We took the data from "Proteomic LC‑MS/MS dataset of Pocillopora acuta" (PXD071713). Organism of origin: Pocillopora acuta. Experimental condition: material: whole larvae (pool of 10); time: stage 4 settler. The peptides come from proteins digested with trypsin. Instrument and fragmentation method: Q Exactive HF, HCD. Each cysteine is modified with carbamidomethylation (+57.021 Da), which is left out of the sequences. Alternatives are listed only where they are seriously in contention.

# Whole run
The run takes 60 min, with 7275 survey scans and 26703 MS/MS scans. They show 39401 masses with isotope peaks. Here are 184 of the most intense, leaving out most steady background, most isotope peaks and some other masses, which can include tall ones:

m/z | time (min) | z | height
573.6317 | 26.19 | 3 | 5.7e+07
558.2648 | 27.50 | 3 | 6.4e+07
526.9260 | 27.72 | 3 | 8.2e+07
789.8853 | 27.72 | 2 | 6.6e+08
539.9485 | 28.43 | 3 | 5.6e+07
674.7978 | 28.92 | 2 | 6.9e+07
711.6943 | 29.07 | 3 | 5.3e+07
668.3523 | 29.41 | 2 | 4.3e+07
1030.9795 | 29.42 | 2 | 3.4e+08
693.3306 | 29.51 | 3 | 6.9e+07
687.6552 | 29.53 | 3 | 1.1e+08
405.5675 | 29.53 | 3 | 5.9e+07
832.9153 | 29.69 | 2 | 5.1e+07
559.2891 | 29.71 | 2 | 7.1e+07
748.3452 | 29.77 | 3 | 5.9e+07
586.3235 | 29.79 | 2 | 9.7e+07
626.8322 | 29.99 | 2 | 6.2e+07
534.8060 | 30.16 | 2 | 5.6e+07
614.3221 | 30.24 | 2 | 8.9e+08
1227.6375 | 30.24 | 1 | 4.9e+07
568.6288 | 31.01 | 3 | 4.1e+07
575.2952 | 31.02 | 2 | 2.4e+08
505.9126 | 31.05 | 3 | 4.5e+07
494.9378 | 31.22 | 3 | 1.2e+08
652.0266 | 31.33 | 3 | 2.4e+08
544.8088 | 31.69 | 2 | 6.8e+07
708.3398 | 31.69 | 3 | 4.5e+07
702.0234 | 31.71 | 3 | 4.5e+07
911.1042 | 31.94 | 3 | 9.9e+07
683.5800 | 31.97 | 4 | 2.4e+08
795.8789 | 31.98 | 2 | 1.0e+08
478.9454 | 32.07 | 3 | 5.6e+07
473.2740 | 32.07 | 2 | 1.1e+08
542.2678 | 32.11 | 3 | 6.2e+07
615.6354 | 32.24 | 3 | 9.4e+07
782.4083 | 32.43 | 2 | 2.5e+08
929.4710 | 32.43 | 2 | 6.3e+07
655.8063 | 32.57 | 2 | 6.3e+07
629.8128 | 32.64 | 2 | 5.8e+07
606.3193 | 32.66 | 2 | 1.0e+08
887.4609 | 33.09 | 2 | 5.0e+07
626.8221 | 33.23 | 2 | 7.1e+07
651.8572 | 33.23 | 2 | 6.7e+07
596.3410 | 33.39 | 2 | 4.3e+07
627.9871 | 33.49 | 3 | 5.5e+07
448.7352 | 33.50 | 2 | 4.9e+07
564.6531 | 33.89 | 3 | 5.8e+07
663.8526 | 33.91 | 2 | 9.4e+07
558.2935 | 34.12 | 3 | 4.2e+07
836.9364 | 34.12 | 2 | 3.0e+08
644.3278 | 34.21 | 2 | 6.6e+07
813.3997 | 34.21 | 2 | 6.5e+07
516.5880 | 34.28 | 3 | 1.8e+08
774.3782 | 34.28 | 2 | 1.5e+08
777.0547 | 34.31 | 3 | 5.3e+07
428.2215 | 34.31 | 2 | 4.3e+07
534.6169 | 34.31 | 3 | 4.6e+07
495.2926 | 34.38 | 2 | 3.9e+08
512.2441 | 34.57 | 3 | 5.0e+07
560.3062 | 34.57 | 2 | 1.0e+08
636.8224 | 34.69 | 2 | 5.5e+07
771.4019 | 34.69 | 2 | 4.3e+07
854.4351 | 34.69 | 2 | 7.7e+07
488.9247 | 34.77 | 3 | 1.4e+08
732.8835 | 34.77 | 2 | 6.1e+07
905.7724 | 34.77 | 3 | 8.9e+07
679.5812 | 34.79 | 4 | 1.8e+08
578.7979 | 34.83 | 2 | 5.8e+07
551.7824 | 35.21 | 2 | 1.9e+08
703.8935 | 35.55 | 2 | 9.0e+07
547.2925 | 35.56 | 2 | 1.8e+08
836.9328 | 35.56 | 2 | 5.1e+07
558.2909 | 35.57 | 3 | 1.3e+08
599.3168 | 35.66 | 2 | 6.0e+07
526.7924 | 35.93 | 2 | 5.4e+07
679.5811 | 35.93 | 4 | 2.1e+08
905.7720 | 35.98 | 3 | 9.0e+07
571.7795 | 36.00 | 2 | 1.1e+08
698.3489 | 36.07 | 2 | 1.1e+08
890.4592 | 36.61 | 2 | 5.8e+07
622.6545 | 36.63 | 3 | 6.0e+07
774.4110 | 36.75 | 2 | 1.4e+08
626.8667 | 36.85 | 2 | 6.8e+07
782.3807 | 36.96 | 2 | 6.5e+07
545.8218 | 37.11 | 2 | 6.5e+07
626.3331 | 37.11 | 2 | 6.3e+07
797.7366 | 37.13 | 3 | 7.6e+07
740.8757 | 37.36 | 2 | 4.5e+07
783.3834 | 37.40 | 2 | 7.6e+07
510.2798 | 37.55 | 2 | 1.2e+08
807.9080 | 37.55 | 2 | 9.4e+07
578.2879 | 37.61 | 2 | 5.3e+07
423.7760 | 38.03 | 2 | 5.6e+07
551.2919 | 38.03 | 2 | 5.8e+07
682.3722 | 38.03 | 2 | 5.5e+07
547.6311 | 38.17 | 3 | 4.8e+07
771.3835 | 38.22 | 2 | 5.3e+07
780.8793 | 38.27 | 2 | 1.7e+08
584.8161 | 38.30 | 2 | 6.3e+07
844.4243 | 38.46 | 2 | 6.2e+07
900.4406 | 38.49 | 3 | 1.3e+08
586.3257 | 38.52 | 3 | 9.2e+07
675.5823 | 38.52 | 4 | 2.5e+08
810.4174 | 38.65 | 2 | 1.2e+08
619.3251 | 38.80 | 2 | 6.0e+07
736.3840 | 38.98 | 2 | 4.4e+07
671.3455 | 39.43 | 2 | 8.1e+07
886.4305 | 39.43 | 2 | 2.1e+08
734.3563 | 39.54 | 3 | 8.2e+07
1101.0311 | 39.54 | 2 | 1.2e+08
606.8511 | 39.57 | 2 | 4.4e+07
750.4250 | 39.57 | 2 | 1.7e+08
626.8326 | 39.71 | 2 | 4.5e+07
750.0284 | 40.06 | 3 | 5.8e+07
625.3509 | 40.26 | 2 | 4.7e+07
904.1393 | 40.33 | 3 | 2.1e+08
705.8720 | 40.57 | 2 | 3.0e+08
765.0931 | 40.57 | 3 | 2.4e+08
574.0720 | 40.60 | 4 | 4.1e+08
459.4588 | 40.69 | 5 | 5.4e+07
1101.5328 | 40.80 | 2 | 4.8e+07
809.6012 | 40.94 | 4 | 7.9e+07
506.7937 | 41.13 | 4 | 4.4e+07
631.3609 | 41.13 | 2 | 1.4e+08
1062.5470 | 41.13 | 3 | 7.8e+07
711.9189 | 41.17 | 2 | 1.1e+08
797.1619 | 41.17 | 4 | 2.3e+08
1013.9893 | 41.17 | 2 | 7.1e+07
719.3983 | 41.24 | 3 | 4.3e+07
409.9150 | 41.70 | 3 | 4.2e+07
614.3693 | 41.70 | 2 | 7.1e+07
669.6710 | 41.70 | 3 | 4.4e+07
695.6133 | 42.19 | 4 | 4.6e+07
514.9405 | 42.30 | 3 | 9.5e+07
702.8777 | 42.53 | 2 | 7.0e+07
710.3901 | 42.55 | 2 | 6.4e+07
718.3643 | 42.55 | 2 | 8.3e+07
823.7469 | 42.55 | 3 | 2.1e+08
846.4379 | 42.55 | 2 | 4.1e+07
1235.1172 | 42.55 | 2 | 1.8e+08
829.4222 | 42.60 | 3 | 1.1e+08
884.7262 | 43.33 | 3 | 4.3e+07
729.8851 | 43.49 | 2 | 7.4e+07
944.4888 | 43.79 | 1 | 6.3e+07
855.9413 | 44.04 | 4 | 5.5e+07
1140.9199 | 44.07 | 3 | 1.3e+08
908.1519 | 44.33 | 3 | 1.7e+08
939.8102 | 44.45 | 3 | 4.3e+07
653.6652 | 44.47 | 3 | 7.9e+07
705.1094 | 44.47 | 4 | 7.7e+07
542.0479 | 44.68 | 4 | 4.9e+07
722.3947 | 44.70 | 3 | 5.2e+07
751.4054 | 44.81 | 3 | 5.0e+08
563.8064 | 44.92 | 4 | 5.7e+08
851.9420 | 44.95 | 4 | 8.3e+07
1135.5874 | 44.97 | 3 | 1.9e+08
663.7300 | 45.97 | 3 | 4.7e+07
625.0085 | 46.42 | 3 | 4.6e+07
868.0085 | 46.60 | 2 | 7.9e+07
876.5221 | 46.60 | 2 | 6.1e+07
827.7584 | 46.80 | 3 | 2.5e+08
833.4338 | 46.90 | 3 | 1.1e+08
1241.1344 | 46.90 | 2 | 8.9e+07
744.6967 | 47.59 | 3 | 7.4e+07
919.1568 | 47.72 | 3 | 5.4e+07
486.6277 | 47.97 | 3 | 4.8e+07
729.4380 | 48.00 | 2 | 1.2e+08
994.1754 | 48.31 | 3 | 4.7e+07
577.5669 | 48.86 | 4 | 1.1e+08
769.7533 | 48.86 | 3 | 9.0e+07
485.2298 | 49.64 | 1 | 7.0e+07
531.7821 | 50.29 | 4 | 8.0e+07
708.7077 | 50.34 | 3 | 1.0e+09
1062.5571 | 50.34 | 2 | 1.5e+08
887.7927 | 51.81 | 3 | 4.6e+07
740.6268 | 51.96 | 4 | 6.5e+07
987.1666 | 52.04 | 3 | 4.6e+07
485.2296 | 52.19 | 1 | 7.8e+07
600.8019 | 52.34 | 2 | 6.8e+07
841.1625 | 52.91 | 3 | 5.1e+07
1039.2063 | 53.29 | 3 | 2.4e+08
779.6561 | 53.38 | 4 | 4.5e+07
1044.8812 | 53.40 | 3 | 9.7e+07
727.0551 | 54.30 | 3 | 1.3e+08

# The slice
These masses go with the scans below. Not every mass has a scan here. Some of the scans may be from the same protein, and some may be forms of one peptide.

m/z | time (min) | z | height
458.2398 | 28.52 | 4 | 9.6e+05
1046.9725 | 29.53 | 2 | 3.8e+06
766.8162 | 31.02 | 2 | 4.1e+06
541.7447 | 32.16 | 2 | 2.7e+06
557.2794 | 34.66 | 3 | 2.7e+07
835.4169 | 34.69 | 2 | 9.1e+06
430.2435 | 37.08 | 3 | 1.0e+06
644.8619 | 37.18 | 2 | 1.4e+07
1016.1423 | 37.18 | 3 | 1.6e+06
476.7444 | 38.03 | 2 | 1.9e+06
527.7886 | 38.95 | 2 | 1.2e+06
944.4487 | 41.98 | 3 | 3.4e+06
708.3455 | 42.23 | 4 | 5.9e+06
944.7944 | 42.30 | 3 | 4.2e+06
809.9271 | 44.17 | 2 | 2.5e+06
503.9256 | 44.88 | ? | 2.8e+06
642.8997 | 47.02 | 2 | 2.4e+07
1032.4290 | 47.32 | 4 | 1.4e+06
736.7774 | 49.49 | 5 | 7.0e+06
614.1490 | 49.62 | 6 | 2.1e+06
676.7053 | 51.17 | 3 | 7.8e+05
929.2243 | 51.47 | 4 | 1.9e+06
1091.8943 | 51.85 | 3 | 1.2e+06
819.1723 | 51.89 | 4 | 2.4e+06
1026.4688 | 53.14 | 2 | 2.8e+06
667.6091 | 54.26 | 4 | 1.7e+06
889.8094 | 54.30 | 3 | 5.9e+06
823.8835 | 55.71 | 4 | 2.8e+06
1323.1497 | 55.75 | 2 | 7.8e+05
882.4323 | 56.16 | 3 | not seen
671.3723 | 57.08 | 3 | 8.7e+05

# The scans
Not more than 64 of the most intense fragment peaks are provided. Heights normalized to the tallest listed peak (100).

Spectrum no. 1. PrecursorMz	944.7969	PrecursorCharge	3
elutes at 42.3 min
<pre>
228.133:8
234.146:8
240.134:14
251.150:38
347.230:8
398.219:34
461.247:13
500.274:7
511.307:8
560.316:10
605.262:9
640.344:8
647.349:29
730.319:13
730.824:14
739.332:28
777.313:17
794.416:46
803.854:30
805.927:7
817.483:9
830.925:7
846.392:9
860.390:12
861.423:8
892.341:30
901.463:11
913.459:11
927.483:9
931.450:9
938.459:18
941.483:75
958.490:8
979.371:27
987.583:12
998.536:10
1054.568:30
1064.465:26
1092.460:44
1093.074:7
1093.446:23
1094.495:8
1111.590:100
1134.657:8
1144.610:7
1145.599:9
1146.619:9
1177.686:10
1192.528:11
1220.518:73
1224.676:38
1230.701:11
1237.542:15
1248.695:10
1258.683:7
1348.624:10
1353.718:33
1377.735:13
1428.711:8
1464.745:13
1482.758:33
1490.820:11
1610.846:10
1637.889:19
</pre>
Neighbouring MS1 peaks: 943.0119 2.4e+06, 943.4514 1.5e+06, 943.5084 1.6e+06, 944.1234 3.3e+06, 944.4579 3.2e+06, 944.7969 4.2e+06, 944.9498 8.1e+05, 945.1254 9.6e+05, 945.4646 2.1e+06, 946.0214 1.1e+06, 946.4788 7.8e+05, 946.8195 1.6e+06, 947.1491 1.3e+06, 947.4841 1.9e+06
Putative peptide: FADRDGDDSIQKEELGLFFSVAQSR as its M+2 isotope [almost certain]
Peaks accounted for: y(4) (461.247) | y(5) (560.316) | y(6) (647.349) | y(7) (794.416) | y(8) (941.483) | y(9) (1054.568) | y(10) (1111.590) | y(11) (1224.676) | y(12) (1353.718) | y(13) (1482.758) | y(14) (1610.846) | y(14) 2+ (805.927) | b(5) (605.262) | b(7) (777.313) | b(8) (892.341) | b(9) (979.371) | b(10) (1092.460) | b(11) (1220.518) | b(12) (1348.624) | b(13) 2+ (739.332) | b(14) 2+ (803.854) | b(15) 2+ (860.390) | y(13)-H2O (1464.745) | b(13)-H2O 2+ (730.319) | b(13)-NH3 2+ (730.824) | a(10) (1064.465) | a(11) (1192.528) | parent-NH3 3+ (938.459) | internal KEEL (500.274)

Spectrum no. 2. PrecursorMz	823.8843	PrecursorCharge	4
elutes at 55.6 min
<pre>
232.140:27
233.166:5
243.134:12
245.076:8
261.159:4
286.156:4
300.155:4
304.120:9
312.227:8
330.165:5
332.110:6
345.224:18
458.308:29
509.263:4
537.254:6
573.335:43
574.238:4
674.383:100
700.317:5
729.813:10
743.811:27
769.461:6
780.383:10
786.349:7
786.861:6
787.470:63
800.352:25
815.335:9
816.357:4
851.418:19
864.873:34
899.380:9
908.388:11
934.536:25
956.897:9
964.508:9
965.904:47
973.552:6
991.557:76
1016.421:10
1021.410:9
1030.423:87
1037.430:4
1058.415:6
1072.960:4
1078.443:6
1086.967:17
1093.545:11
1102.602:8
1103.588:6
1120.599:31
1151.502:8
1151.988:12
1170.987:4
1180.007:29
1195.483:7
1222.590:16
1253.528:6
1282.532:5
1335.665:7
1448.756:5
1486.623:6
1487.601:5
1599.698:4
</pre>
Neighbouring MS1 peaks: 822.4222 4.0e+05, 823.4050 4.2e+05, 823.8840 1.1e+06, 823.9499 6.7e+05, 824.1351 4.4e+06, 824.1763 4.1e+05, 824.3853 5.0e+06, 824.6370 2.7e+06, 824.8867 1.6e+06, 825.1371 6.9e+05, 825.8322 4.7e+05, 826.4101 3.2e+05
Putative peptide: VWNHYDQDHSGFIESDELEGFLTDLLGR [almost certain]
Peaks accounted for: y(2) (232.140) | y(3) (345.224) | y(4) (458.308) | y(5) (573.335) | y(6) (674.383) | y(7) (787.470) | y(8) (934.536) | y(9) (991.557) | y(10) (1120.599) | b(2) (286.156) | b(4) (537.254) | b(5) (700.317) | b(9) (1195.483) | b(10) (1282.532) | b(12) (1486.623) | b(12) 2+ (743.811) | b(13) (1599.698) | b(13) 2+ (800.352) | b(14) 2+ (864.873) | b(15) 2+ (908.388) | b(16) 2+ (965.904) | b(17) 2+ (1030.423) | b(18) 2+ (1086.967) | b(20) 2+ (1180.007) | b(21) 2+ (1253.528) | y(7)-H2O (769.461) | y(9)-H2O (973.552) | b(15)-H2O 2+ (899.380) | b(16)-H2O 2+ (956.897) | b(17)-H2O 2+ (1021.410) | b(18)-NH3 2+ (1078.443) | b(20)-H2O 2+ (1170.987) | a(4) (509.263) | internal FI-CO (233.166) | internal IE (243.134) | internal DE (245.076) | internal FI (261.159) | internal LEG (300.155) | internal IES (330.165) | internal ESD (332.110)

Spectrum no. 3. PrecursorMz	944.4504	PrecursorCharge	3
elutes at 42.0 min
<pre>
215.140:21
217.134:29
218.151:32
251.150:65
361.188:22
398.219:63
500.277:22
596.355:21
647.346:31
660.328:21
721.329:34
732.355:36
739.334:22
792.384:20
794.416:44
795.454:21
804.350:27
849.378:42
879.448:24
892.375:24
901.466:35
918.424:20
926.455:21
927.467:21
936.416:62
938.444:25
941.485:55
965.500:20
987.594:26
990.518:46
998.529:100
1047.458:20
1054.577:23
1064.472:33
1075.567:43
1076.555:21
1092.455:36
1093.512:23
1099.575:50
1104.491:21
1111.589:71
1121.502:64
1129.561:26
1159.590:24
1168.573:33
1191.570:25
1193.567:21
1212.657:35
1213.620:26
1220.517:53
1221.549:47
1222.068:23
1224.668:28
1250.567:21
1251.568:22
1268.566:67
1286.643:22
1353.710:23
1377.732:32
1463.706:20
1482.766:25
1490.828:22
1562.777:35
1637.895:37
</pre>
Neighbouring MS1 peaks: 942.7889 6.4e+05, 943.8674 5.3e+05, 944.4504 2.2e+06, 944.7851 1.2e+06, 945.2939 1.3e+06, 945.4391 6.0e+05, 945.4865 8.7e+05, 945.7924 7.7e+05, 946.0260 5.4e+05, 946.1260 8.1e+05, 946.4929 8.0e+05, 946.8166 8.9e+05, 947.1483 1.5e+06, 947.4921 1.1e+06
Putative peptide: FADRDGDDSIQKEELGLFFSVAQSR as its M+1 isotope [highly likely]
Peaks accounted for: y(6) (647.346) | y(7) (794.416) | y(8) (941.485) | y(9) (1054.577) | y(10) (1111.589) | y(11) (1224.668) | y(12) (1353.710) | y(13) (1482.766) | b(10) (1092.455) | b(11) (1220.517) | b(13) 2+ (739.334) | parent-NH3 3+ (938.444)

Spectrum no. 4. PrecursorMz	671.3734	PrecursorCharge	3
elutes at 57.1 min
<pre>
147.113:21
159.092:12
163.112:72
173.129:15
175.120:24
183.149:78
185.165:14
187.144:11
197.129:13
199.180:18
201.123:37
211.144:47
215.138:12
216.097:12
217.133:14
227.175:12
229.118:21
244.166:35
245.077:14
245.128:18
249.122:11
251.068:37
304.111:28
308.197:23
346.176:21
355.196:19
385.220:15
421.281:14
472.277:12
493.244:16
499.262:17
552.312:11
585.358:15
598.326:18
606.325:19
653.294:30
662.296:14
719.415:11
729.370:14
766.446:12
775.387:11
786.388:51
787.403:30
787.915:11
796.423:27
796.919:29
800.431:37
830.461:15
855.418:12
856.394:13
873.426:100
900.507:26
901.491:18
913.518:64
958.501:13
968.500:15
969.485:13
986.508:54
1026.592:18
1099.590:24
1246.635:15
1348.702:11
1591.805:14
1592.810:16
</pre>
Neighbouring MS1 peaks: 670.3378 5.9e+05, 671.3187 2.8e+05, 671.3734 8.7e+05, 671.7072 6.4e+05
Putative peptide: LPPLPFTFLLSGMVNHTK [almost certain]
Peaks accounted for: y(1) (147.113) | y(3) (385.220) | y(4) (499.262) | y(5) (598.326) | y(6) (729.370) | y(7) (786.388) | y(8) (873.426) | y(9) (986.508) | y(10) (1099.590) | y(14) 2+ (796.423) | y(16) 2+ (901.491) | b(2) (211.144) | b(3) (308.197) | b(4) (421.281) | b(7) (766.446) | b(8) (913.518) | b(9) (1026.592) | y(8)-H2O (855.418) | y(8)-NH3 (856.394) | y(9)-H2O (968.500) | y(9)-NH3 (969.485) | a(2) (183.149) | internal LS-CO (173.129) | internal LL-CO (199.180) | internal LS (201.123) | internal PF-CO (217.133) | internal LL (227.175) | internal PF (245.128) | internal FT (249.122) | internal PFT (346.176) | internal PFTF (493.244) | internal PFTFL (606.325) | internal PFTFLL (719.415) | y(14) 2+ iso1 (796.919)

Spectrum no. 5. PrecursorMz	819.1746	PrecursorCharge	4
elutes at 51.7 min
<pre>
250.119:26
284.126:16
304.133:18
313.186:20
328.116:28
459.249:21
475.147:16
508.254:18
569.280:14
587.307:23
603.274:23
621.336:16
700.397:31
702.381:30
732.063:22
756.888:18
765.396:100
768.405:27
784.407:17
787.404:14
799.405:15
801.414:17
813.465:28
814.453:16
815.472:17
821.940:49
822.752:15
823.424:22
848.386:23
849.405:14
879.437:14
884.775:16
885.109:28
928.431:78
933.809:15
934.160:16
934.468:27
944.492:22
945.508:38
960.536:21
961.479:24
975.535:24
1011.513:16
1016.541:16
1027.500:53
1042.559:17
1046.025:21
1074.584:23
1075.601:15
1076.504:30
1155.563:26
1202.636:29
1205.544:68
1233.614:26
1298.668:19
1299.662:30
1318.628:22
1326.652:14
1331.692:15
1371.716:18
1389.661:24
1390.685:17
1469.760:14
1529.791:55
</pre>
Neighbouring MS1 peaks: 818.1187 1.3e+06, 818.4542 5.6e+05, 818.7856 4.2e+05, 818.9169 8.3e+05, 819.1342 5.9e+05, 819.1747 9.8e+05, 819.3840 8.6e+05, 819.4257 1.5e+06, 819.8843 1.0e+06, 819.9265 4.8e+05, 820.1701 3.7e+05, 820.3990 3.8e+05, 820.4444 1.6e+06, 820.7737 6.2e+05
Putative peptide: NYDGRLEIDELAQILPTEQNFLLQFHR as its M+1 isotope [almost certain]
Peaks accounted for: y(3) (459.249) | y(4) (587.307) | y(5) (700.397) | y(6) (813.465) | y(7) (960.536) | y(8) (1074.584) | y(9) (1202.636) | y(10) (1331.692) | y(12) (1529.791) | y(12) 2+ (765.396) | y(13) 2+ (821.940) | b(7) (848.386) | b(8) (961.479) | b(9) (1076.504) | b(10) (1205.544) | b(10) 2+ (603.274) | b(11) (1318.628) | b(12) (1389.661) | y(12)-NH3 2+ (756.888) | b(18)-NH3 2+ (1027.500) | a(2) (250.119) | internal LAQ (313.186)

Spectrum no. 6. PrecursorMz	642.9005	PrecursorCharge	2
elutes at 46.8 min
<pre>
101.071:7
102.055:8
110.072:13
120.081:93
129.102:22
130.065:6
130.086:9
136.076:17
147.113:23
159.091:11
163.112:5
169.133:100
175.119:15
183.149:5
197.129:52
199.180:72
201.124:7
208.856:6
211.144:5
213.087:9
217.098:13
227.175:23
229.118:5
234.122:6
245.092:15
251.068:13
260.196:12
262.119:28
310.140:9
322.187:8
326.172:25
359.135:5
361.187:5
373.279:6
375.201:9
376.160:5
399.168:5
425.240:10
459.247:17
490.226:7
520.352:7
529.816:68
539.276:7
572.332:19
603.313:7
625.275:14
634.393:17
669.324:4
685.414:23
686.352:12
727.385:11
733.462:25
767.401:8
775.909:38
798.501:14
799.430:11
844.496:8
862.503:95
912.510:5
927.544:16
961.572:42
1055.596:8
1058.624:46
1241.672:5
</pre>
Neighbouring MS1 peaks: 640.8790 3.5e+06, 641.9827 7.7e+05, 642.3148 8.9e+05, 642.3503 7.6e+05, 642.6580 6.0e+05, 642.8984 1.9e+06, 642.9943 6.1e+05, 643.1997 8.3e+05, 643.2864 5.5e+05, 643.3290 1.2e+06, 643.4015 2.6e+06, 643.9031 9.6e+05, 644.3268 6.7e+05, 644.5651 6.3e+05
Putative peptide: ILPVEVNFLLK [almost certain]
Peaks accounted for: y(1) (147.113) | y(2) (260.196) | y(3) (373.279) | y(4) (520.352) | y(5) (634.393) | y(6) (733.462) | y(7) (862.503) | y(8) (961.572) | y(9) (1058.624) | y(9) 2+ (529.816) | b(2) (227.175) | b(8) (912.510) | y(1)-H2O (129.102) | y(1)-NH3 (130.086) | y(7)-H2O (844.496) | a(2) (199.180) | internal PV-CO (169.133) | internal LP-CO (183.149) | internal PV (197.129) | internal VE-CO (201.124) | internal LP (211.144) | internal VE (229.118) | internal PVE (326.172) | internal VNF (361.187) | internal NFL (375.201) | internal PVEV (425.240) | internal EVNF (490.226) | internal PVEVNF (686.352) | immonium E (102.055) | immonium F (120.081)
Likely also present: FNNPPDWQEILLHFR [z=3] - y(1) (175.119) | b(2) (262.119) | y(2) (322.187) | b(3) (376.160) | y(3) (459.247) | y(4) (572.332) | y(5) (685.414) | y(6) (798.501) | y(7) (927.544) | y(8) (1055.596) | y(9) (1241.672)

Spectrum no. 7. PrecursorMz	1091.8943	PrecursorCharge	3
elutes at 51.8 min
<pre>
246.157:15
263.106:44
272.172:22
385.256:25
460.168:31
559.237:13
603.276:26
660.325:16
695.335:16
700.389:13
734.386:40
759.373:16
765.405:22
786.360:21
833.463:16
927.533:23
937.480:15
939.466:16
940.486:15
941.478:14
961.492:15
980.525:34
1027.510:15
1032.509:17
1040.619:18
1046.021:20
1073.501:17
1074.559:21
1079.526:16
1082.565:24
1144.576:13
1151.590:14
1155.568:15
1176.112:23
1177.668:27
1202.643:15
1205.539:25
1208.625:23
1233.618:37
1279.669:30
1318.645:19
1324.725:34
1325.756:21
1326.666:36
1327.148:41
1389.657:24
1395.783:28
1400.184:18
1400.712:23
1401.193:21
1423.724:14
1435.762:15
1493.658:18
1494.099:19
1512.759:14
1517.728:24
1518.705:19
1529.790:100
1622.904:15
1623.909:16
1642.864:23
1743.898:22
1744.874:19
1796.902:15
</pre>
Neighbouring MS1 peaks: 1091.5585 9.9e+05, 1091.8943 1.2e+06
Putative peptide: NYDGRLEIDELAQILPTEQNFLLQFHR as its M+1 isotope [highly likely]
Peaks accounted for: y(5) (700.389) | y(9) (1202.643) | y(12) (1529.790) | y(12) 2+ (765.405) | y(13) (1642.864) | b(8) (961.492) | b(10) (1205.539) | b(10) 2+ (603.276) | b(11) (1318.645) | b(12) (1389.657) | b(12) 2+ (695.335) | b(13) (1517.728) | b(13) 2+ (759.373) | b(15) (1743.898) | y(12)-NH3 (1512.759) | b(18)-NH3 2+ (1027.510)

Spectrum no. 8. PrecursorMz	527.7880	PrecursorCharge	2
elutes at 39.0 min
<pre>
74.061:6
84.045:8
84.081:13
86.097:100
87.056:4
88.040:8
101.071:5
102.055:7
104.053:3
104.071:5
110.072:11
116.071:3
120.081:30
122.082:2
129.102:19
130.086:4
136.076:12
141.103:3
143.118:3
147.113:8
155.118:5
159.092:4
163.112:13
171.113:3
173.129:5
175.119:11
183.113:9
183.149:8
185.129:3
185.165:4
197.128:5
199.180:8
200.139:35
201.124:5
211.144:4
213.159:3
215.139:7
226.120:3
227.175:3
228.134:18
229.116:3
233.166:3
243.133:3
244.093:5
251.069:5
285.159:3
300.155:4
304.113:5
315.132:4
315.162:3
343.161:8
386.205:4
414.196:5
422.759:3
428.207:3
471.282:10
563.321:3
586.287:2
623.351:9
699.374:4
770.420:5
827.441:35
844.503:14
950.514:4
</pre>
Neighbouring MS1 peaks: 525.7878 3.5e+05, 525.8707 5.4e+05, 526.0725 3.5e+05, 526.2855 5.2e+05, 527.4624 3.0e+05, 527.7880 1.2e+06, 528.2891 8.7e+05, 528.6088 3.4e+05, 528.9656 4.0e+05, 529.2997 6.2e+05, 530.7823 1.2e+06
Putative peptide: NLGFSTFLR [almost certain]
Peaks accounted for: y(1) (175.119) | y(5) (623.351) | y(6) (770.420) | y(7) (827.441) | b(2) (228.134) | b(3) (285.159) | a(1) (87.056) | a(2) (200.139) | internal LG-CO (143.118) | internal LG (171.113) | immonium T (74.061) | immonium L/I (86.097) | immonium F (120.081)

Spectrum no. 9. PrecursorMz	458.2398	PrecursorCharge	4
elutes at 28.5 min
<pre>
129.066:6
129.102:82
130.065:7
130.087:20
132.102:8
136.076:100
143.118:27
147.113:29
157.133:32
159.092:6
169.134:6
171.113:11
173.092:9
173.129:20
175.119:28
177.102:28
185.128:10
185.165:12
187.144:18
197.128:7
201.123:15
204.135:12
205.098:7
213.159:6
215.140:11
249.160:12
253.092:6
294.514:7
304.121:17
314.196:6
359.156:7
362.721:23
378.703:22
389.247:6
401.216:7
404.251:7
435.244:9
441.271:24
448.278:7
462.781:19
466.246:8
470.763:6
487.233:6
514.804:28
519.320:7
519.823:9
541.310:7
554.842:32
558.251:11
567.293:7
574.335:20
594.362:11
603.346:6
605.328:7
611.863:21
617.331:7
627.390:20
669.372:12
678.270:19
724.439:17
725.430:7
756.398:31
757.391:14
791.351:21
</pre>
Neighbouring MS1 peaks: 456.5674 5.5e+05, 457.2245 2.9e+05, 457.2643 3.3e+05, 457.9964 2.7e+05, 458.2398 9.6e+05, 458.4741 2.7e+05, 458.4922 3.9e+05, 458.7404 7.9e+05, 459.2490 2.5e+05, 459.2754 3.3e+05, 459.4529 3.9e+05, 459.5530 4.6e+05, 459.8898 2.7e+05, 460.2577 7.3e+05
Putative peptide: LYSAYHFSHPPLIER [about even]
Peaks accounted for: y(1) (175.119) | y(5) (627.390) | y(5) 2+ (314.196) | y(6) (724.439) | y(6) 2+ (362.721) | y(8)-NH3 2+ (466.246) | a(2) (249.160) | immonium Y (136.076)

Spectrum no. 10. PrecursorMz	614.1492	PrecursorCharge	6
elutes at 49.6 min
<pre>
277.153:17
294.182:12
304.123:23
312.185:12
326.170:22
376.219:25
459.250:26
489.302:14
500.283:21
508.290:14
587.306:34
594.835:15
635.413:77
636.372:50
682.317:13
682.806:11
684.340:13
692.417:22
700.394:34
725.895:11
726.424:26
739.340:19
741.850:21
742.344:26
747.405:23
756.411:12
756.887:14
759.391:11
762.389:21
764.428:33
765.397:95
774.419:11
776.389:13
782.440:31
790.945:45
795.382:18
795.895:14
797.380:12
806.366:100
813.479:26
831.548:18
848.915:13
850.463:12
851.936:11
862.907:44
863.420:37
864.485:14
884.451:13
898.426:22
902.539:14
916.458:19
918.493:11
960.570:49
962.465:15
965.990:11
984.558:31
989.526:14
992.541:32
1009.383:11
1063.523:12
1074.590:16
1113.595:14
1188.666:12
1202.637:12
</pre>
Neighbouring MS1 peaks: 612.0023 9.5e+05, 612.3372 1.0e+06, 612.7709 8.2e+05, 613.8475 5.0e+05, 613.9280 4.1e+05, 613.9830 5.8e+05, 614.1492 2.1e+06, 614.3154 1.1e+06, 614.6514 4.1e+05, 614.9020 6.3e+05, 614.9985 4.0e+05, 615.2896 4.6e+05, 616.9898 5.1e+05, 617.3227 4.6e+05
Putative peptide: YDKNYDGRLEIDELAQILPTEQNFLLQFHR as its M+1 isotope [highly likely]
Peaks accounted for: y(3) (459.250) | y(4) (587.306) | y(5) (700.394) | y(6) (813.479) | y(8) (1074.590) | y(9) (1202.637) | y(12) 2+ (765.397) | b(11) 2+ (684.340) | b(12) 2+ (741.850) | b(13) 2+ (806.366) | b(14) 2+ (862.907) | b(15) 2+ (898.426) | b(16) 2+ (962.465) | y(12)-NH3 2+ (756.887)

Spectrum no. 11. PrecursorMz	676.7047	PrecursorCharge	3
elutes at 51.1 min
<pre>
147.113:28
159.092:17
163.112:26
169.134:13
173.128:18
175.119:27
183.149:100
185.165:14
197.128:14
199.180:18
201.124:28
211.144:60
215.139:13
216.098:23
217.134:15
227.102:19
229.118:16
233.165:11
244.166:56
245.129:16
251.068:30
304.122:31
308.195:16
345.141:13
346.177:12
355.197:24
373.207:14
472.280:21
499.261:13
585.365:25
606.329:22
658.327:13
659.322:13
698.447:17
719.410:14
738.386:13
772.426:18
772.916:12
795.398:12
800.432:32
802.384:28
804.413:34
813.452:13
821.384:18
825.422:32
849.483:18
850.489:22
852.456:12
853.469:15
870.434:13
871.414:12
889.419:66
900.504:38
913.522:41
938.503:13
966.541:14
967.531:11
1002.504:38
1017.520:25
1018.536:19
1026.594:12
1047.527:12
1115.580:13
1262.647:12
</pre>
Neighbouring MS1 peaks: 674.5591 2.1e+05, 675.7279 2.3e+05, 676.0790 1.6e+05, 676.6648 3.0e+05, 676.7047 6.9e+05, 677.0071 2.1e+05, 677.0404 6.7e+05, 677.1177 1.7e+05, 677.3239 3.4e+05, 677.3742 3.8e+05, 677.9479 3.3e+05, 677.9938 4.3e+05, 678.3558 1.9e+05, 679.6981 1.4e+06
Relative to scan 4, the neutral mass is about 15.99 Da heavier. Recurring here: scan 4's b(2), b(3), b(8), b(9), y(1) and y(4). Moved by the same mass, divided by the ion's charge: scan 4's y(7) to 802.384, y(8) to 889.419, y(9) to 1002.504, y(10) to 1115.580, y(14) 2+ to 804.413.
Putative peptide: LPPLPFTFLLSGM(+15.99)VNHTK [almost certain]
Peaks accounted for: y(1) (147.113) | y(4) (499.261) | y(7) (802.384) | y(8) (889.419) | y(9) (1002.504) | y(10) (1115.580) | y(11) (1262.647) | y(14) 2+ (804.413) | b(2) (211.144) | b(3) (308.195) | b(8) (913.522) | b(9) (1026.594) | y(7)-CH4SO (738.386) | y(8)-CH4SO (825.422) | y(8)-H2O (871.414) | y(9)-CH4SO (938.503) | y(14)-H2O 2+ (795.398) | y(15)-NH3 2+ (852.456) | a(2) (183.149) | internal PFT (346.177) | internal PFTFL (606.329) | internal PFTFLL (719.410)

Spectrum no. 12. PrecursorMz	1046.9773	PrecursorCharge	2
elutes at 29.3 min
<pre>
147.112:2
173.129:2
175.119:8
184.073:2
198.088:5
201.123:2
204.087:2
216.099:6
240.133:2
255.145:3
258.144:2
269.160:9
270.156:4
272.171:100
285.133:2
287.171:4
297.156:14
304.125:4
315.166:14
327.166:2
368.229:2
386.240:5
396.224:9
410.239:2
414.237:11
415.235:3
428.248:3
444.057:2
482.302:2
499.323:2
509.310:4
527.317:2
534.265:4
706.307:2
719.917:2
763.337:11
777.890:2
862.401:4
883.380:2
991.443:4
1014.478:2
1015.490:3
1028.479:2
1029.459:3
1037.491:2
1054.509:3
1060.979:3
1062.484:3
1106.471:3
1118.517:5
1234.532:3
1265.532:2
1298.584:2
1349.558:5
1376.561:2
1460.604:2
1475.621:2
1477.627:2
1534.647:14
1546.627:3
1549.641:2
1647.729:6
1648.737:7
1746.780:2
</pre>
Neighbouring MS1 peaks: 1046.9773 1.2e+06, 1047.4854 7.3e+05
Putative peptide: none found

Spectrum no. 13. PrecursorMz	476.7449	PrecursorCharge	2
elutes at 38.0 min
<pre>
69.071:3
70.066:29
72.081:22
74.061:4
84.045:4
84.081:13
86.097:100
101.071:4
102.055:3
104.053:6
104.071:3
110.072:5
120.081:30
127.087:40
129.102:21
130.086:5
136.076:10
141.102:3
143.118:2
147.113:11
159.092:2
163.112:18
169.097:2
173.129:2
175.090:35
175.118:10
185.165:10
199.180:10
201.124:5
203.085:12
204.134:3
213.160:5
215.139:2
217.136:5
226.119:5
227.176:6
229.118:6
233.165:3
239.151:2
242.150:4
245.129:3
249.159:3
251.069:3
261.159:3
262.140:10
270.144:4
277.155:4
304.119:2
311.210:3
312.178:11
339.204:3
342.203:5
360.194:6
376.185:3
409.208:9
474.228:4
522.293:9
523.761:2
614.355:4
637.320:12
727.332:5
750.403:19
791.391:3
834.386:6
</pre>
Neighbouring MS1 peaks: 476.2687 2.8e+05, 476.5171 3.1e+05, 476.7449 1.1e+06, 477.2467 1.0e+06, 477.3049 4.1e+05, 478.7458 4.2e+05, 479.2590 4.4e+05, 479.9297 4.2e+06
Putative peptide: AMLDLFDK [almost certain]
Peaks accounted for: y(1) (147.113) | y(2) (262.140) | y(3) (409.208) | y(4) (522.293) | y(5) (637.320) | y(6) (750.403) | b(2) (203.085) | y(1)-H2O (129.102) | y(1)-NH3 (130.086) | a(2) (175.090) | internal LD-CO (201.124) | internal ML-CO (217.136) | internal LD (229.118) | internal LF-CO (233.165) | internal ML (245.129) | internal LF (261.159) | internal LDL (342.203) | internal DLF (376.185) | immonium K-NH3 (84.081) | immonium L/I (86.097) | immonium M (104.053) | immonium F (120.081)

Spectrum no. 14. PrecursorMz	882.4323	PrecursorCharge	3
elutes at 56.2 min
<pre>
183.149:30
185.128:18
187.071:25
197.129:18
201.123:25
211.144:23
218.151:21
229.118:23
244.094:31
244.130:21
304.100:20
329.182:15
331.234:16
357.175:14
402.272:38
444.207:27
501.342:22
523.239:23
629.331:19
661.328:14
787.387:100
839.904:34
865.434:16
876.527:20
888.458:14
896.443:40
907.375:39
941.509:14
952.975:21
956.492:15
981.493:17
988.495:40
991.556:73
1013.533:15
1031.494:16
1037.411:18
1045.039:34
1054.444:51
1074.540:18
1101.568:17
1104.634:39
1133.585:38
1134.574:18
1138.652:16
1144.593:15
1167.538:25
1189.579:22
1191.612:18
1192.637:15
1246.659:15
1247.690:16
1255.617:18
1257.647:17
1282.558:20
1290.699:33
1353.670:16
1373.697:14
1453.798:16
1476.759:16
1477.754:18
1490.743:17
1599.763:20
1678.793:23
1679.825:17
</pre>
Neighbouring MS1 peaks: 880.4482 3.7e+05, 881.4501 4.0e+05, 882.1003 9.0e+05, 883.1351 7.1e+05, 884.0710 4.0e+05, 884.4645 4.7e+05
Putative peptide: KFDTDENGFIDAGELDDFLVALAK as its M+2 isotope [almost certain]
Peaks accounted for: y(2) (218.151) | y(3) (331.234) | y(4) (402.272) | y(5) (501.342) | y(8) (876.527) | y(9) (991.556) | y(10) (1104.634) | y(12) (1290.699) | y(14) (1476.759) | b(8) (907.375) | b(9) (1054.444) | b(10) (1167.538) | b(11) (1282.558) | y(2)-NH3 (201.123) | y(17)-H2O 2+ (888.458) | b(9)-NH3 (1037.411) | internal DAG (244.094) | internal IDAG (357.175) | y(14) iso1 (1477.754)

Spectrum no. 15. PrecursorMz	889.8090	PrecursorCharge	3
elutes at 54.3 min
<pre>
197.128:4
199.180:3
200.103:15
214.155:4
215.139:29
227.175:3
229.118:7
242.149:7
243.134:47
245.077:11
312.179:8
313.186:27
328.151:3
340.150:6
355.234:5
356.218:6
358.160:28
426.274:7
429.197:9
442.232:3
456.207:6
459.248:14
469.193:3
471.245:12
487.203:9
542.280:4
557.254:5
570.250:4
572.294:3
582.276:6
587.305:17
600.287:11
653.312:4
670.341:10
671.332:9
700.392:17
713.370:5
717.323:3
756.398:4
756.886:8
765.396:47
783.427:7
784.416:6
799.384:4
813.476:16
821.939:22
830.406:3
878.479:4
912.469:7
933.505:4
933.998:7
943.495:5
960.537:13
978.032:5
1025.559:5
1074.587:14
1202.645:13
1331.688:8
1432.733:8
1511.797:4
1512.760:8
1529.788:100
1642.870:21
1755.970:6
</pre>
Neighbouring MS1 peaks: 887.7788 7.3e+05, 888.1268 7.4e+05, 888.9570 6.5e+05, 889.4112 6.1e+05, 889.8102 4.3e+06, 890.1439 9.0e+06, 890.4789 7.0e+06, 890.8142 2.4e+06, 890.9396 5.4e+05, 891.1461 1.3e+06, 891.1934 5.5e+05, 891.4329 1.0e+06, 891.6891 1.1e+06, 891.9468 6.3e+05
Putative peptide: LEIDELAQILPTEQNFLLQFHR [almost certain]
Peaks accounted for: y(2) (312.179) | y(3) (459.248) | y(4) (587.305) | y(5) (700.392) | y(6) (813.476) | y(7) (960.537) | y(8) (1074.587) | y(9) (1202.645) | y(10) (1331.688) | y(11) (1432.733) | y(12) (1529.788) | y(12) 2+ (765.396) | y(13) (1642.870) | y(13) 2+ (821.939) | y(14) (1755.970) | y(14) 2+ (878.479) | y(16) 2+ (978.032) | b(2) (243.134) | b(3) (356.218) | b(4) (471.245) | b(5) (600.287) | b(6) (713.370) | b(7) (784.416) | b(8) (912.469) | b(9) (1025.559) | y(12)-H2O (1511.797) | y(12)-NH3 (1512.760) | y(12)-H2O 2+ (756.398) | y(12)-NH3 2+ (756.886) | y(15)-H2O 2+ (933.505) | y(15)-NH3 2+ (933.998) | b(5)-H2O (582.276) | a(2) (215.139) | a(5) (572.294) | internal IL-CO (199.180) | internal AQ (200.103) | internal QI-CO (214.155) | internal IL (227.175) | internal ID (229.118) | internal QI (242.149) | internal DE (245.077) | internal LAQ (313.186) | internal PTE (328.151) | internal EID-H2O (340.150) | internal QIL (355.234) | internal EID (358.160) | internal LAQI (426.274) | internal DELA (429.197) | internal ELAQ (442.232) | internal PTEQ (456.207) | internal EIDE (487.203) | internal PTEQN (570.250) | internal PTEQNF (717.323)

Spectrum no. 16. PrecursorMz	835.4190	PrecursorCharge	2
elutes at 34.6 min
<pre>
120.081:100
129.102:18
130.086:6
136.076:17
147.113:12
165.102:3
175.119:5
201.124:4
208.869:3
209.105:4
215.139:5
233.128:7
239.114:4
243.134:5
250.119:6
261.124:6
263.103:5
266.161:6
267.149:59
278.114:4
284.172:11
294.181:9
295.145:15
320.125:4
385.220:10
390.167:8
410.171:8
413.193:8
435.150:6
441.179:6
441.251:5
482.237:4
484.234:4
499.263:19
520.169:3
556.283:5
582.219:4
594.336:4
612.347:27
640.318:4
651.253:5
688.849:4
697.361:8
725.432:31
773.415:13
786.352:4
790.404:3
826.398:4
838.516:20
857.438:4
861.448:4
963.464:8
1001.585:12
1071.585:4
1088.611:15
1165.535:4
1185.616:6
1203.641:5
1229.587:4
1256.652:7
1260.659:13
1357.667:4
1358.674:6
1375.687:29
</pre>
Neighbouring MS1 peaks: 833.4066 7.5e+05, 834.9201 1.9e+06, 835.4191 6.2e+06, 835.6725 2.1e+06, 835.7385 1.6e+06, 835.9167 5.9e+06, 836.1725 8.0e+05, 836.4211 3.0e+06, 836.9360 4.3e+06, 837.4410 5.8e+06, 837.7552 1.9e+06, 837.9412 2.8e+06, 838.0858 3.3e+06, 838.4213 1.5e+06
Putative peptide: FQHANTLTTVDFFK as its M+1 isotope [almost certain]
Peaks accounted for: y(1) (147.113) | y(2) (294.181) | y(3) (441.251) | y(4) (556.283) | y(7) (857.438) | y(9) (1071.585) | y(10) (1185.616) | y(11) (1256.652) | y(12) 2+ (697.361) | b(3) (413.193) | b(4) (484.234) | b(12) (1375.687) | y(1)-H2O (129.102) | y(1)-NH3 (130.086) | y(12)-NH3 2+ (688.849) | b(12)-H2O (1357.667) | parent-NH3 2+ (826.398) | internal DFF (410.171) | immonium F (120.081) | b(12)-H2O iso1 (1358.674)

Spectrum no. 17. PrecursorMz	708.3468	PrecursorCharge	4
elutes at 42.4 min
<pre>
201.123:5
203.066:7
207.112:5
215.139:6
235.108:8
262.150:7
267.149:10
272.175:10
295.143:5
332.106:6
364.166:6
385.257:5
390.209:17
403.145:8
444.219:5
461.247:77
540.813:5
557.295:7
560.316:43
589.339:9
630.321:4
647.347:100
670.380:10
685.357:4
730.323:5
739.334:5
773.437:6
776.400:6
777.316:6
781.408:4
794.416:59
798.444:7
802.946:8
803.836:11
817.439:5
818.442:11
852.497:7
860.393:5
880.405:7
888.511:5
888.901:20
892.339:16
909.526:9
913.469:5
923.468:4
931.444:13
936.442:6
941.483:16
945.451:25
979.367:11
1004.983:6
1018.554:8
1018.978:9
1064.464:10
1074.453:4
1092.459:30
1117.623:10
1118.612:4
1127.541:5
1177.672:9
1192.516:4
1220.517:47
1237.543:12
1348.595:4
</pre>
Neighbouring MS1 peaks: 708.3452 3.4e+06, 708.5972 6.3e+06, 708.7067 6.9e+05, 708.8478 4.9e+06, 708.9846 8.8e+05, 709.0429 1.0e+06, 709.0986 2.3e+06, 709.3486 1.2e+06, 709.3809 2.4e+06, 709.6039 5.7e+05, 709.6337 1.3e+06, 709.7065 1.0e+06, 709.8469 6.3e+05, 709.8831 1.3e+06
Putative peptide: FADRDGDDSIQKEELGLFFSVAQSR [almost certain]
Peaks accounted for: y(2) (262.150) | y(3) (390.209) | y(4) (461.247) | y(5) (560.316) | y(6) (647.347) | y(7) (794.416) | y(8) (941.483) | y(18) 3+ (685.357) | b(7) (777.316) | b(8) (892.339) | b(9) (979.367) | b(10) (1092.459) | b(11) (1220.517) | b(13) 2+ (739.334) | b(15) 2+ (860.393) | b(16) 2+ (888.901) | b(17) 2+ (945.451) | b(18) 2+ (1018.978) | y(4)-NH3 (444.219) | y(6)-NH3 (630.321) | y(7)-H2O (776.400) | y(8)-H2O (923.468) | b(10)-H2O (1074.453) | b(13)-H2O 2+ (730.323) | b(17)-H2O 2+ (936.442) | a(10) (1064.464) | a(11) (1192.516) | internal SI (201.123) | internal DS (203.066) | internal FS-CO (207.112) | internal FS (235.108) | internal FF-CO (267.149) | internal FF (295.143)

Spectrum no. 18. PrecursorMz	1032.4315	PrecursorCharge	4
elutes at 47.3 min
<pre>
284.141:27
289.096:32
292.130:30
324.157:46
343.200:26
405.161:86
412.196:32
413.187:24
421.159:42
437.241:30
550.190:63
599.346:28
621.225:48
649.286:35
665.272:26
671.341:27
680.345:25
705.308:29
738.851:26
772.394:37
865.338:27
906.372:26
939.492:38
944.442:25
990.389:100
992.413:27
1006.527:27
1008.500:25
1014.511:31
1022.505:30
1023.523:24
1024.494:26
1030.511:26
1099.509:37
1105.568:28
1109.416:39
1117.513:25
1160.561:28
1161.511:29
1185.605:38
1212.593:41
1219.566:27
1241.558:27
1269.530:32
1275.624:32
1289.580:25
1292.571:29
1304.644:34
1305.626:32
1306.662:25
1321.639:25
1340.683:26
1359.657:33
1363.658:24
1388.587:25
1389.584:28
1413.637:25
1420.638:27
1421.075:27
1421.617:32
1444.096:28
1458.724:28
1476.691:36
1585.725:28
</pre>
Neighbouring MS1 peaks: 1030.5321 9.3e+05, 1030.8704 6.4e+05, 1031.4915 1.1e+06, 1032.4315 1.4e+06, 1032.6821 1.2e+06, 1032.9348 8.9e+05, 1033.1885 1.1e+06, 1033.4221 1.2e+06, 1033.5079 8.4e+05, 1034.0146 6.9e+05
Putative peptide: no reliable match

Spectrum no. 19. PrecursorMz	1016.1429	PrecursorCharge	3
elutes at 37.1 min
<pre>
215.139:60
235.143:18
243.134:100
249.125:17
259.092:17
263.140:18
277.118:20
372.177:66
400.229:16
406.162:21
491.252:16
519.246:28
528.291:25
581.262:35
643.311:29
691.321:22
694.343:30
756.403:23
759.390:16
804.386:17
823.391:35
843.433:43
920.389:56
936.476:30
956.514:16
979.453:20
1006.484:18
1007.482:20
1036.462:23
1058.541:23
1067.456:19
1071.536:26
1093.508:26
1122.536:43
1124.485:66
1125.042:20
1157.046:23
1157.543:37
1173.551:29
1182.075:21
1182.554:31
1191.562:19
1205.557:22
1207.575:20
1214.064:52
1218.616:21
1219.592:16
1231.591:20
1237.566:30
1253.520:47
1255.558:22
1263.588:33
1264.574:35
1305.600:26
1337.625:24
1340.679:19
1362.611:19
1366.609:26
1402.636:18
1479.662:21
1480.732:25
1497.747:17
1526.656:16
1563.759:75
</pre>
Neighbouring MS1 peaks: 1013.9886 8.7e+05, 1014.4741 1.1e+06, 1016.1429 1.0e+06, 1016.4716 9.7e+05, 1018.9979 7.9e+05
Putative peptide: IEEFVNGALDSFDKNQDGEIELSEM(+15.99)AK as its M+2 isotope [almost certain]
Peaks accounted for: y(5) (581.262) | y(6) (694.343) | y(7) (823.391) | y(8) (936.476) | y(10) (1122.536) | y(11) (1237.566) | y(13) (1479.662) | y(14) 2+ (804.386) | y(18) 2+ (1036.462) | y(21) 2+ (1157.046) | y(22) 2+ (1214.064) | y(23) 2+ (1263.588) | b(2) (243.134) | b(3) (372.177) | b(4) (519.246) | y(7)-CH4SO (759.390) | y(10)-CH4SO (1058.541) | y(21)-CH4SO 2+ (1125.042) | y(22)-NH3 2+ (1205.557) | y(23)-CH4SO 2+ (1231.591) | b(11)-H2O (1157.543) | b(12)-NH3 (1305.600) | a(2) (215.139) | a(4) (491.252) | internal EEF (406.162)

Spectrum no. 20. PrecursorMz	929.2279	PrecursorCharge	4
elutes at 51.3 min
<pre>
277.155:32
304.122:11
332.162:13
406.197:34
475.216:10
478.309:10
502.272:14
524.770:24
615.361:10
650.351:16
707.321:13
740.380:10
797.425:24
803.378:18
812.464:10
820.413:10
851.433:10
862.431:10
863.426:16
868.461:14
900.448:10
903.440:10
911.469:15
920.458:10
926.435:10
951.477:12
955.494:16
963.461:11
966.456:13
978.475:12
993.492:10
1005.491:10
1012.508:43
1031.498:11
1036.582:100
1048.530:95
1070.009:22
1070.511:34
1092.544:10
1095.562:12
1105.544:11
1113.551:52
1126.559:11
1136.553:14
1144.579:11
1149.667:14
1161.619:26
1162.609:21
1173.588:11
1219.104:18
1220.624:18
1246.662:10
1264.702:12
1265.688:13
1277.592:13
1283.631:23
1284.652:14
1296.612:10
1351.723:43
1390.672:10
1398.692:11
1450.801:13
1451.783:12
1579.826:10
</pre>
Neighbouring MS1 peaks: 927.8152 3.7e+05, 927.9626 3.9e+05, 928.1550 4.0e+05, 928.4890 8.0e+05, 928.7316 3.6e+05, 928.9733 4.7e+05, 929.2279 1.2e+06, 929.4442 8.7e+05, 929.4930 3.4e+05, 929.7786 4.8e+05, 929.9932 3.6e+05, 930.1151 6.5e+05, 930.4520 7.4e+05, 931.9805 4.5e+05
Putative peptide: TILEKYDDNFDGKLDLEELANILPTEENFLAK as its M+3 isotope [highly likely]
Peaks accounted for: y(4) (478.309) | y(8) (951.477) | y(9) (1048.530) | y(9) 2+ (524.770) | y(10) (1161.619) | b(8) (978.475) | b(17) 2+ (1005.491) | b(18) 2+ (1070.009) | b(19) 2+ (1126.559) | b(21) 2+ (1219.104) | y(9)-NH3 (1031.498) | y(10)-NH3 (1144.579) | b(18) 2+ iso1 (1070.511)

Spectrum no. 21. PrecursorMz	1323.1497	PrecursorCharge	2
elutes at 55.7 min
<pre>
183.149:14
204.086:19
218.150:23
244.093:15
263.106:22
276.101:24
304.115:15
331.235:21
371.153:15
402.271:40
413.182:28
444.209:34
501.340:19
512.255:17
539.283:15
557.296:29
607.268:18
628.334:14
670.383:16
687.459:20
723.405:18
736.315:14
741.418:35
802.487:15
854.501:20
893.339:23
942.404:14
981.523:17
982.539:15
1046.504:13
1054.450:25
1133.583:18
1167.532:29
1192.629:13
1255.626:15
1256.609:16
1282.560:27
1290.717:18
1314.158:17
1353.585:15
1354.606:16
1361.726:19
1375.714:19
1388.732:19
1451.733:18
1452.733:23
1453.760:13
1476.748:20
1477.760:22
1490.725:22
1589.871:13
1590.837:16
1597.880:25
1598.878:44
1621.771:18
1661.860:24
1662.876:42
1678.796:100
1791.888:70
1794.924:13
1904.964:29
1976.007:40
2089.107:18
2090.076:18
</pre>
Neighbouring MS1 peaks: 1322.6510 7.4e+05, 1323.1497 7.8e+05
Putative peptide: KFDTDENGFIDAGELDDFLVALAK as its M+2 isotope [highly likely]
Peaks accounted for: y(2) (218.150) | y(3) (331.235) | y(4) (402.271) | y(5) (501.340) | y(13) (1361.726) | y(14) (1476.748) | b(5) (607.268) | b(6) (736.315) | b(9) (1054.450) | b(10) (1167.532) | b(11) (1282.560) | b(12) (1353.585) | internal DAG (244.093) | y(14) iso1 (1477.760)

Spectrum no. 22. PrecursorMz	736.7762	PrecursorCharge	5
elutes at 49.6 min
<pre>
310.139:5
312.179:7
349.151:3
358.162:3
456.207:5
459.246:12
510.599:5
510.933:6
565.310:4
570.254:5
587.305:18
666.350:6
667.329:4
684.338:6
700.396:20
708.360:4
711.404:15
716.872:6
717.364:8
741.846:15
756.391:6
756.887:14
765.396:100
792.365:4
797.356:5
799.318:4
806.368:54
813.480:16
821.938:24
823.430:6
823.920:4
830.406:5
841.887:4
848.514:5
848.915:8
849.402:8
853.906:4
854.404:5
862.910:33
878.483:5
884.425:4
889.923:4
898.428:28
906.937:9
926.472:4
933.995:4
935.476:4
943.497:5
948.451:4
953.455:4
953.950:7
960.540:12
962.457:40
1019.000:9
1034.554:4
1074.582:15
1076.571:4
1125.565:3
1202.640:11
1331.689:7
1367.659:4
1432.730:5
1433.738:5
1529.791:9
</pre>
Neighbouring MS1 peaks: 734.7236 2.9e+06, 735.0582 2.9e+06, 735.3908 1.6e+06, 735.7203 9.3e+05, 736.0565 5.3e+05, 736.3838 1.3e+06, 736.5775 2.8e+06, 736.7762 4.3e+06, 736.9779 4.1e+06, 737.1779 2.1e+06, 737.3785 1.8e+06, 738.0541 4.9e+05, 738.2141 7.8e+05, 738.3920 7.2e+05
Putative peptide: YDKNYDGRLEIDELAQILPTEQNFLLQFHR as its M+1 isotope [almost certain]
Peaks accounted for: y(2) (312.179) | y(3) (459.246) | y(4) (587.305) | y(5) (700.396) | y(6) (813.480) | y(7) (960.540) | y(8) (1074.582) | y(9) (1202.640) | y(10) (1331.689) | y(10) 2+ (666.350) | y(11) (1432.730) | y(11) 2+ (716.872) | y(12) (1529.791) | y(12) 2+ (765.396) | y(12) 3+ (510.599) | y(13) 2+ (821.938) | y(14) 2+ (878.483) | b(6) (799.318) | b(11) (1367.659) | b(11) 2+ (684.338) | b(12) 2+ (741.846) | b(13) 2+ (806.368) | b(14) 2+ (862.910) | b(15) 2+ (898.428) | b(16) 2+ (962.457) | b(17) 2+ (1019.000) | b(18) 3+ (717.364) | y(11)-NH3 2+ (708.360) | y(12)-H2O 2+ (756.391) | y(12)-NH3 2+ (756.887) | y(15)-NH3 2+ (933.995) | b(13)-H2O 2+ (797.356) | b(14)-H2O 2+ (853.906) | b(14)-NH3 2+ (854.404) | b(15)-NH3 2+ (889.923) | b(16)-H2O 2+ (953.455) | b(16)-NH3 2+ (953.950) | internal EID (358.162) | internal PTEQ (456.207) | internal PTEQN (570.254) | y(12) 3+ iso1 (510.933) | y(11) iso1 (1433.738)

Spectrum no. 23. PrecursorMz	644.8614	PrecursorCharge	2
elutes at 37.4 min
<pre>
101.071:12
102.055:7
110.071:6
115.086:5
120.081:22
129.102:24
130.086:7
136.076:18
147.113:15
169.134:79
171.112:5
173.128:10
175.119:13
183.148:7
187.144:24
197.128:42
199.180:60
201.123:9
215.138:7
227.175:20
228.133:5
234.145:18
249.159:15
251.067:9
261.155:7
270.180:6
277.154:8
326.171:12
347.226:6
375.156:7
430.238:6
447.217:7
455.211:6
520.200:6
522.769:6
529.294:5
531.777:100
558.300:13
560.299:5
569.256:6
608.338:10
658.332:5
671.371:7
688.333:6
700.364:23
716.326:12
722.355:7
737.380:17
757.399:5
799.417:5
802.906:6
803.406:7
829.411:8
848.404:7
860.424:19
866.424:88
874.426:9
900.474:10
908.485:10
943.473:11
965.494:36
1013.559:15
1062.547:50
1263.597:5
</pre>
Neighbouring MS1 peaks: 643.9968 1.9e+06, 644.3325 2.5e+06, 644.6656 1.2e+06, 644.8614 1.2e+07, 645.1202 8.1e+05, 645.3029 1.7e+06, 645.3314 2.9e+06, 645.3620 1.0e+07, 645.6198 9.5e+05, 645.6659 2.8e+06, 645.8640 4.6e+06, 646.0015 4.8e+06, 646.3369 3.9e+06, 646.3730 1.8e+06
Putative peptide: LLPVEENFLSK [almost certain]
Peaks accounted for: y(1) (147.113) | y(2) (234.145) | y(3) (347.226) | y(5) (608.338) | y(6) (737.380) | y(7) (866.424) | y(8) (965.494) | y(9) (1062.547) | y(9) 2+ (531.777) | b(2) (227.175) | y(1)-H2O (129.102) | y(1)-NH3 (130.086) | y(9)-H2O 2+ (522.769) | a(2) (199.180) | internal PV-CO (169.134) | internal LS-CO (173.128) | internal PV (197.128) | internal LS (201.123) | internal PVE (326.171) | internal PVEE (455.211) | internal EENF (520.200) | internal PVEEN (569.256) | internal PVEENF (716.326) | immonium E (102.055) | immonium F (120.081)

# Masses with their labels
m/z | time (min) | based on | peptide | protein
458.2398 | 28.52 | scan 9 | LYSAYHFSHPPLIER (uncertain) | CAAX prenyl protease (A0A3M6UMH1), if the peptide is right
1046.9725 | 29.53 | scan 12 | unassigned | -
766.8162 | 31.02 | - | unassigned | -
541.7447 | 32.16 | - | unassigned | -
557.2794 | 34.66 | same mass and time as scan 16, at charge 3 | FQHANTLTTVDFFK as its M+1 isotope | EF-hand domain-containing protein (A0AAU9VWE7)
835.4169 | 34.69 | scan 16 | FQHANTLTTVDFFK as its M+1 isotope | EF-hand domain-containing protein (A0AAU9VWE7)
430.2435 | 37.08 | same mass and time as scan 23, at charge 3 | LLPVEENFLSK | EF-hand domain-containing protein (A0AAU9VWE7)
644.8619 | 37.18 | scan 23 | LLPVEENFLSK | EF-hand domain-containing protein (A0AAU9VWE7)
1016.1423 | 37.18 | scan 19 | IEEFVNGALDSFDKNQDGEIELSEM(+15.99)AK as its M+2 isotope | EF-hand domain-containing protein (A0AAU9VWE7)
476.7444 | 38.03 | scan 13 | AMLDLFDK | EF-hand domain-containing protein (A0AAU9VWE7)
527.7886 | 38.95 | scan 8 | NLGFSTFLR | CAAX prenyl protease (A0A3M6UMH1)
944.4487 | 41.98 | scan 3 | FADRDGDDSIQKEELGLFFSVAQSR as its M+1 isotope | EF-hand domain-containing protein (A0AAU9VWE7)
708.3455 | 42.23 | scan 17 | FADRDGDDSIQKEELGLFFSVAQSR | EF-hand domain-containing protein (A0AAU9VWE7)
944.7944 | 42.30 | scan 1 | FADRDGDDSIQKEELGLFFSVAQSR as its M+2 isotope | EF-hand domain-containing protein (A0AAU9VWE7)
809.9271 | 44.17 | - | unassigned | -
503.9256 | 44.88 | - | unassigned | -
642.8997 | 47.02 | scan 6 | ILPVEVNFLLK | EF-hand domain-containing protein (A0AAU9VWE7)
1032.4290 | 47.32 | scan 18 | unassigned | -
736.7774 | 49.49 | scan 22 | YDKNYDGRLEIDELAQILPTEQNFLLQFHR as its M+1 isotope | EF-hand domain-containing protein (A0AAU9VWE7)
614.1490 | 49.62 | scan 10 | YDKNYDGRLEIDELAQILPTEQNFLLQFHR as its M+1 isotope | EF-hand domain-containing protein (A0AAU9VWE7)
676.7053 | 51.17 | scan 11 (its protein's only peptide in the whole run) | LPPLPFTFLLSGM(+15.99)VNHTK | Uncharacterized protein (A0A3M6U9Z6) (rests on one peptide)
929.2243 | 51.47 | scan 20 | TILEKYDDNFDGKLDLEELANILPTEENFLAK as its M+3 isotope | a variant or close relative of EF-hand domain-containing protein (A0AAU9VWE7)
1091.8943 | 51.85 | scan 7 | NYDGRLEIDELAQILPTEQNFLLQFHR as its M+1 isotope | EF-hand domain-containing protein (A0AAU9VWE7)
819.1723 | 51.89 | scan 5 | NYDGRLEIDELAQILPTEQNFLLQFHR as its M+1 isotope | EF-hand domain-containing protein (A0AAU9VWE7)
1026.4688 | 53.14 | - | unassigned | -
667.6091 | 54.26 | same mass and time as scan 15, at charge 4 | LEIDELAQILPTEQNFLLQFHR | EF-hand domain-containing protein (A0AAU9VWE7)
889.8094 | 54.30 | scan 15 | LEIDELAQILPTEQNFLLQFHR | EF-hand domain-containing protein (A0AAU9VWE7)
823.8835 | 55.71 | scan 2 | VWNHYDQDHSGFIESDELEGFLTDLLGR | EF-hand domain-containing protein (A0AAU9VWE7)
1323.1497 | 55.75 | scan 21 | KFDTDENGFIDAGELDDFLVALAK as its M+2 isotope | EF-hand domain-containing protein (A0AAU9VWE7)
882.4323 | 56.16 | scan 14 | KFDTDENGFIDAGELDDFLVALAK as its M+2 isotope | EF-hand domain-containing protein (A0AAU9VWE7)
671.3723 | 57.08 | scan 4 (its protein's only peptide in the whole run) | LPPLPFTFLLSGMVNHTK | Uncharacterized protein (A0A3M6U9Z6) (rests on one peptide)

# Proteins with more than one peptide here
- Scans 1, 2, 3, 5, 6, 7, 10, 13, 14, 15, 16, 17, 19, 20, 21, 22 and 23: 12 peptides of EF-hand domain-containing protein (PMEA_00028689, A0AAU9VWE7, Pocillopora meandrina) or of its close relatives.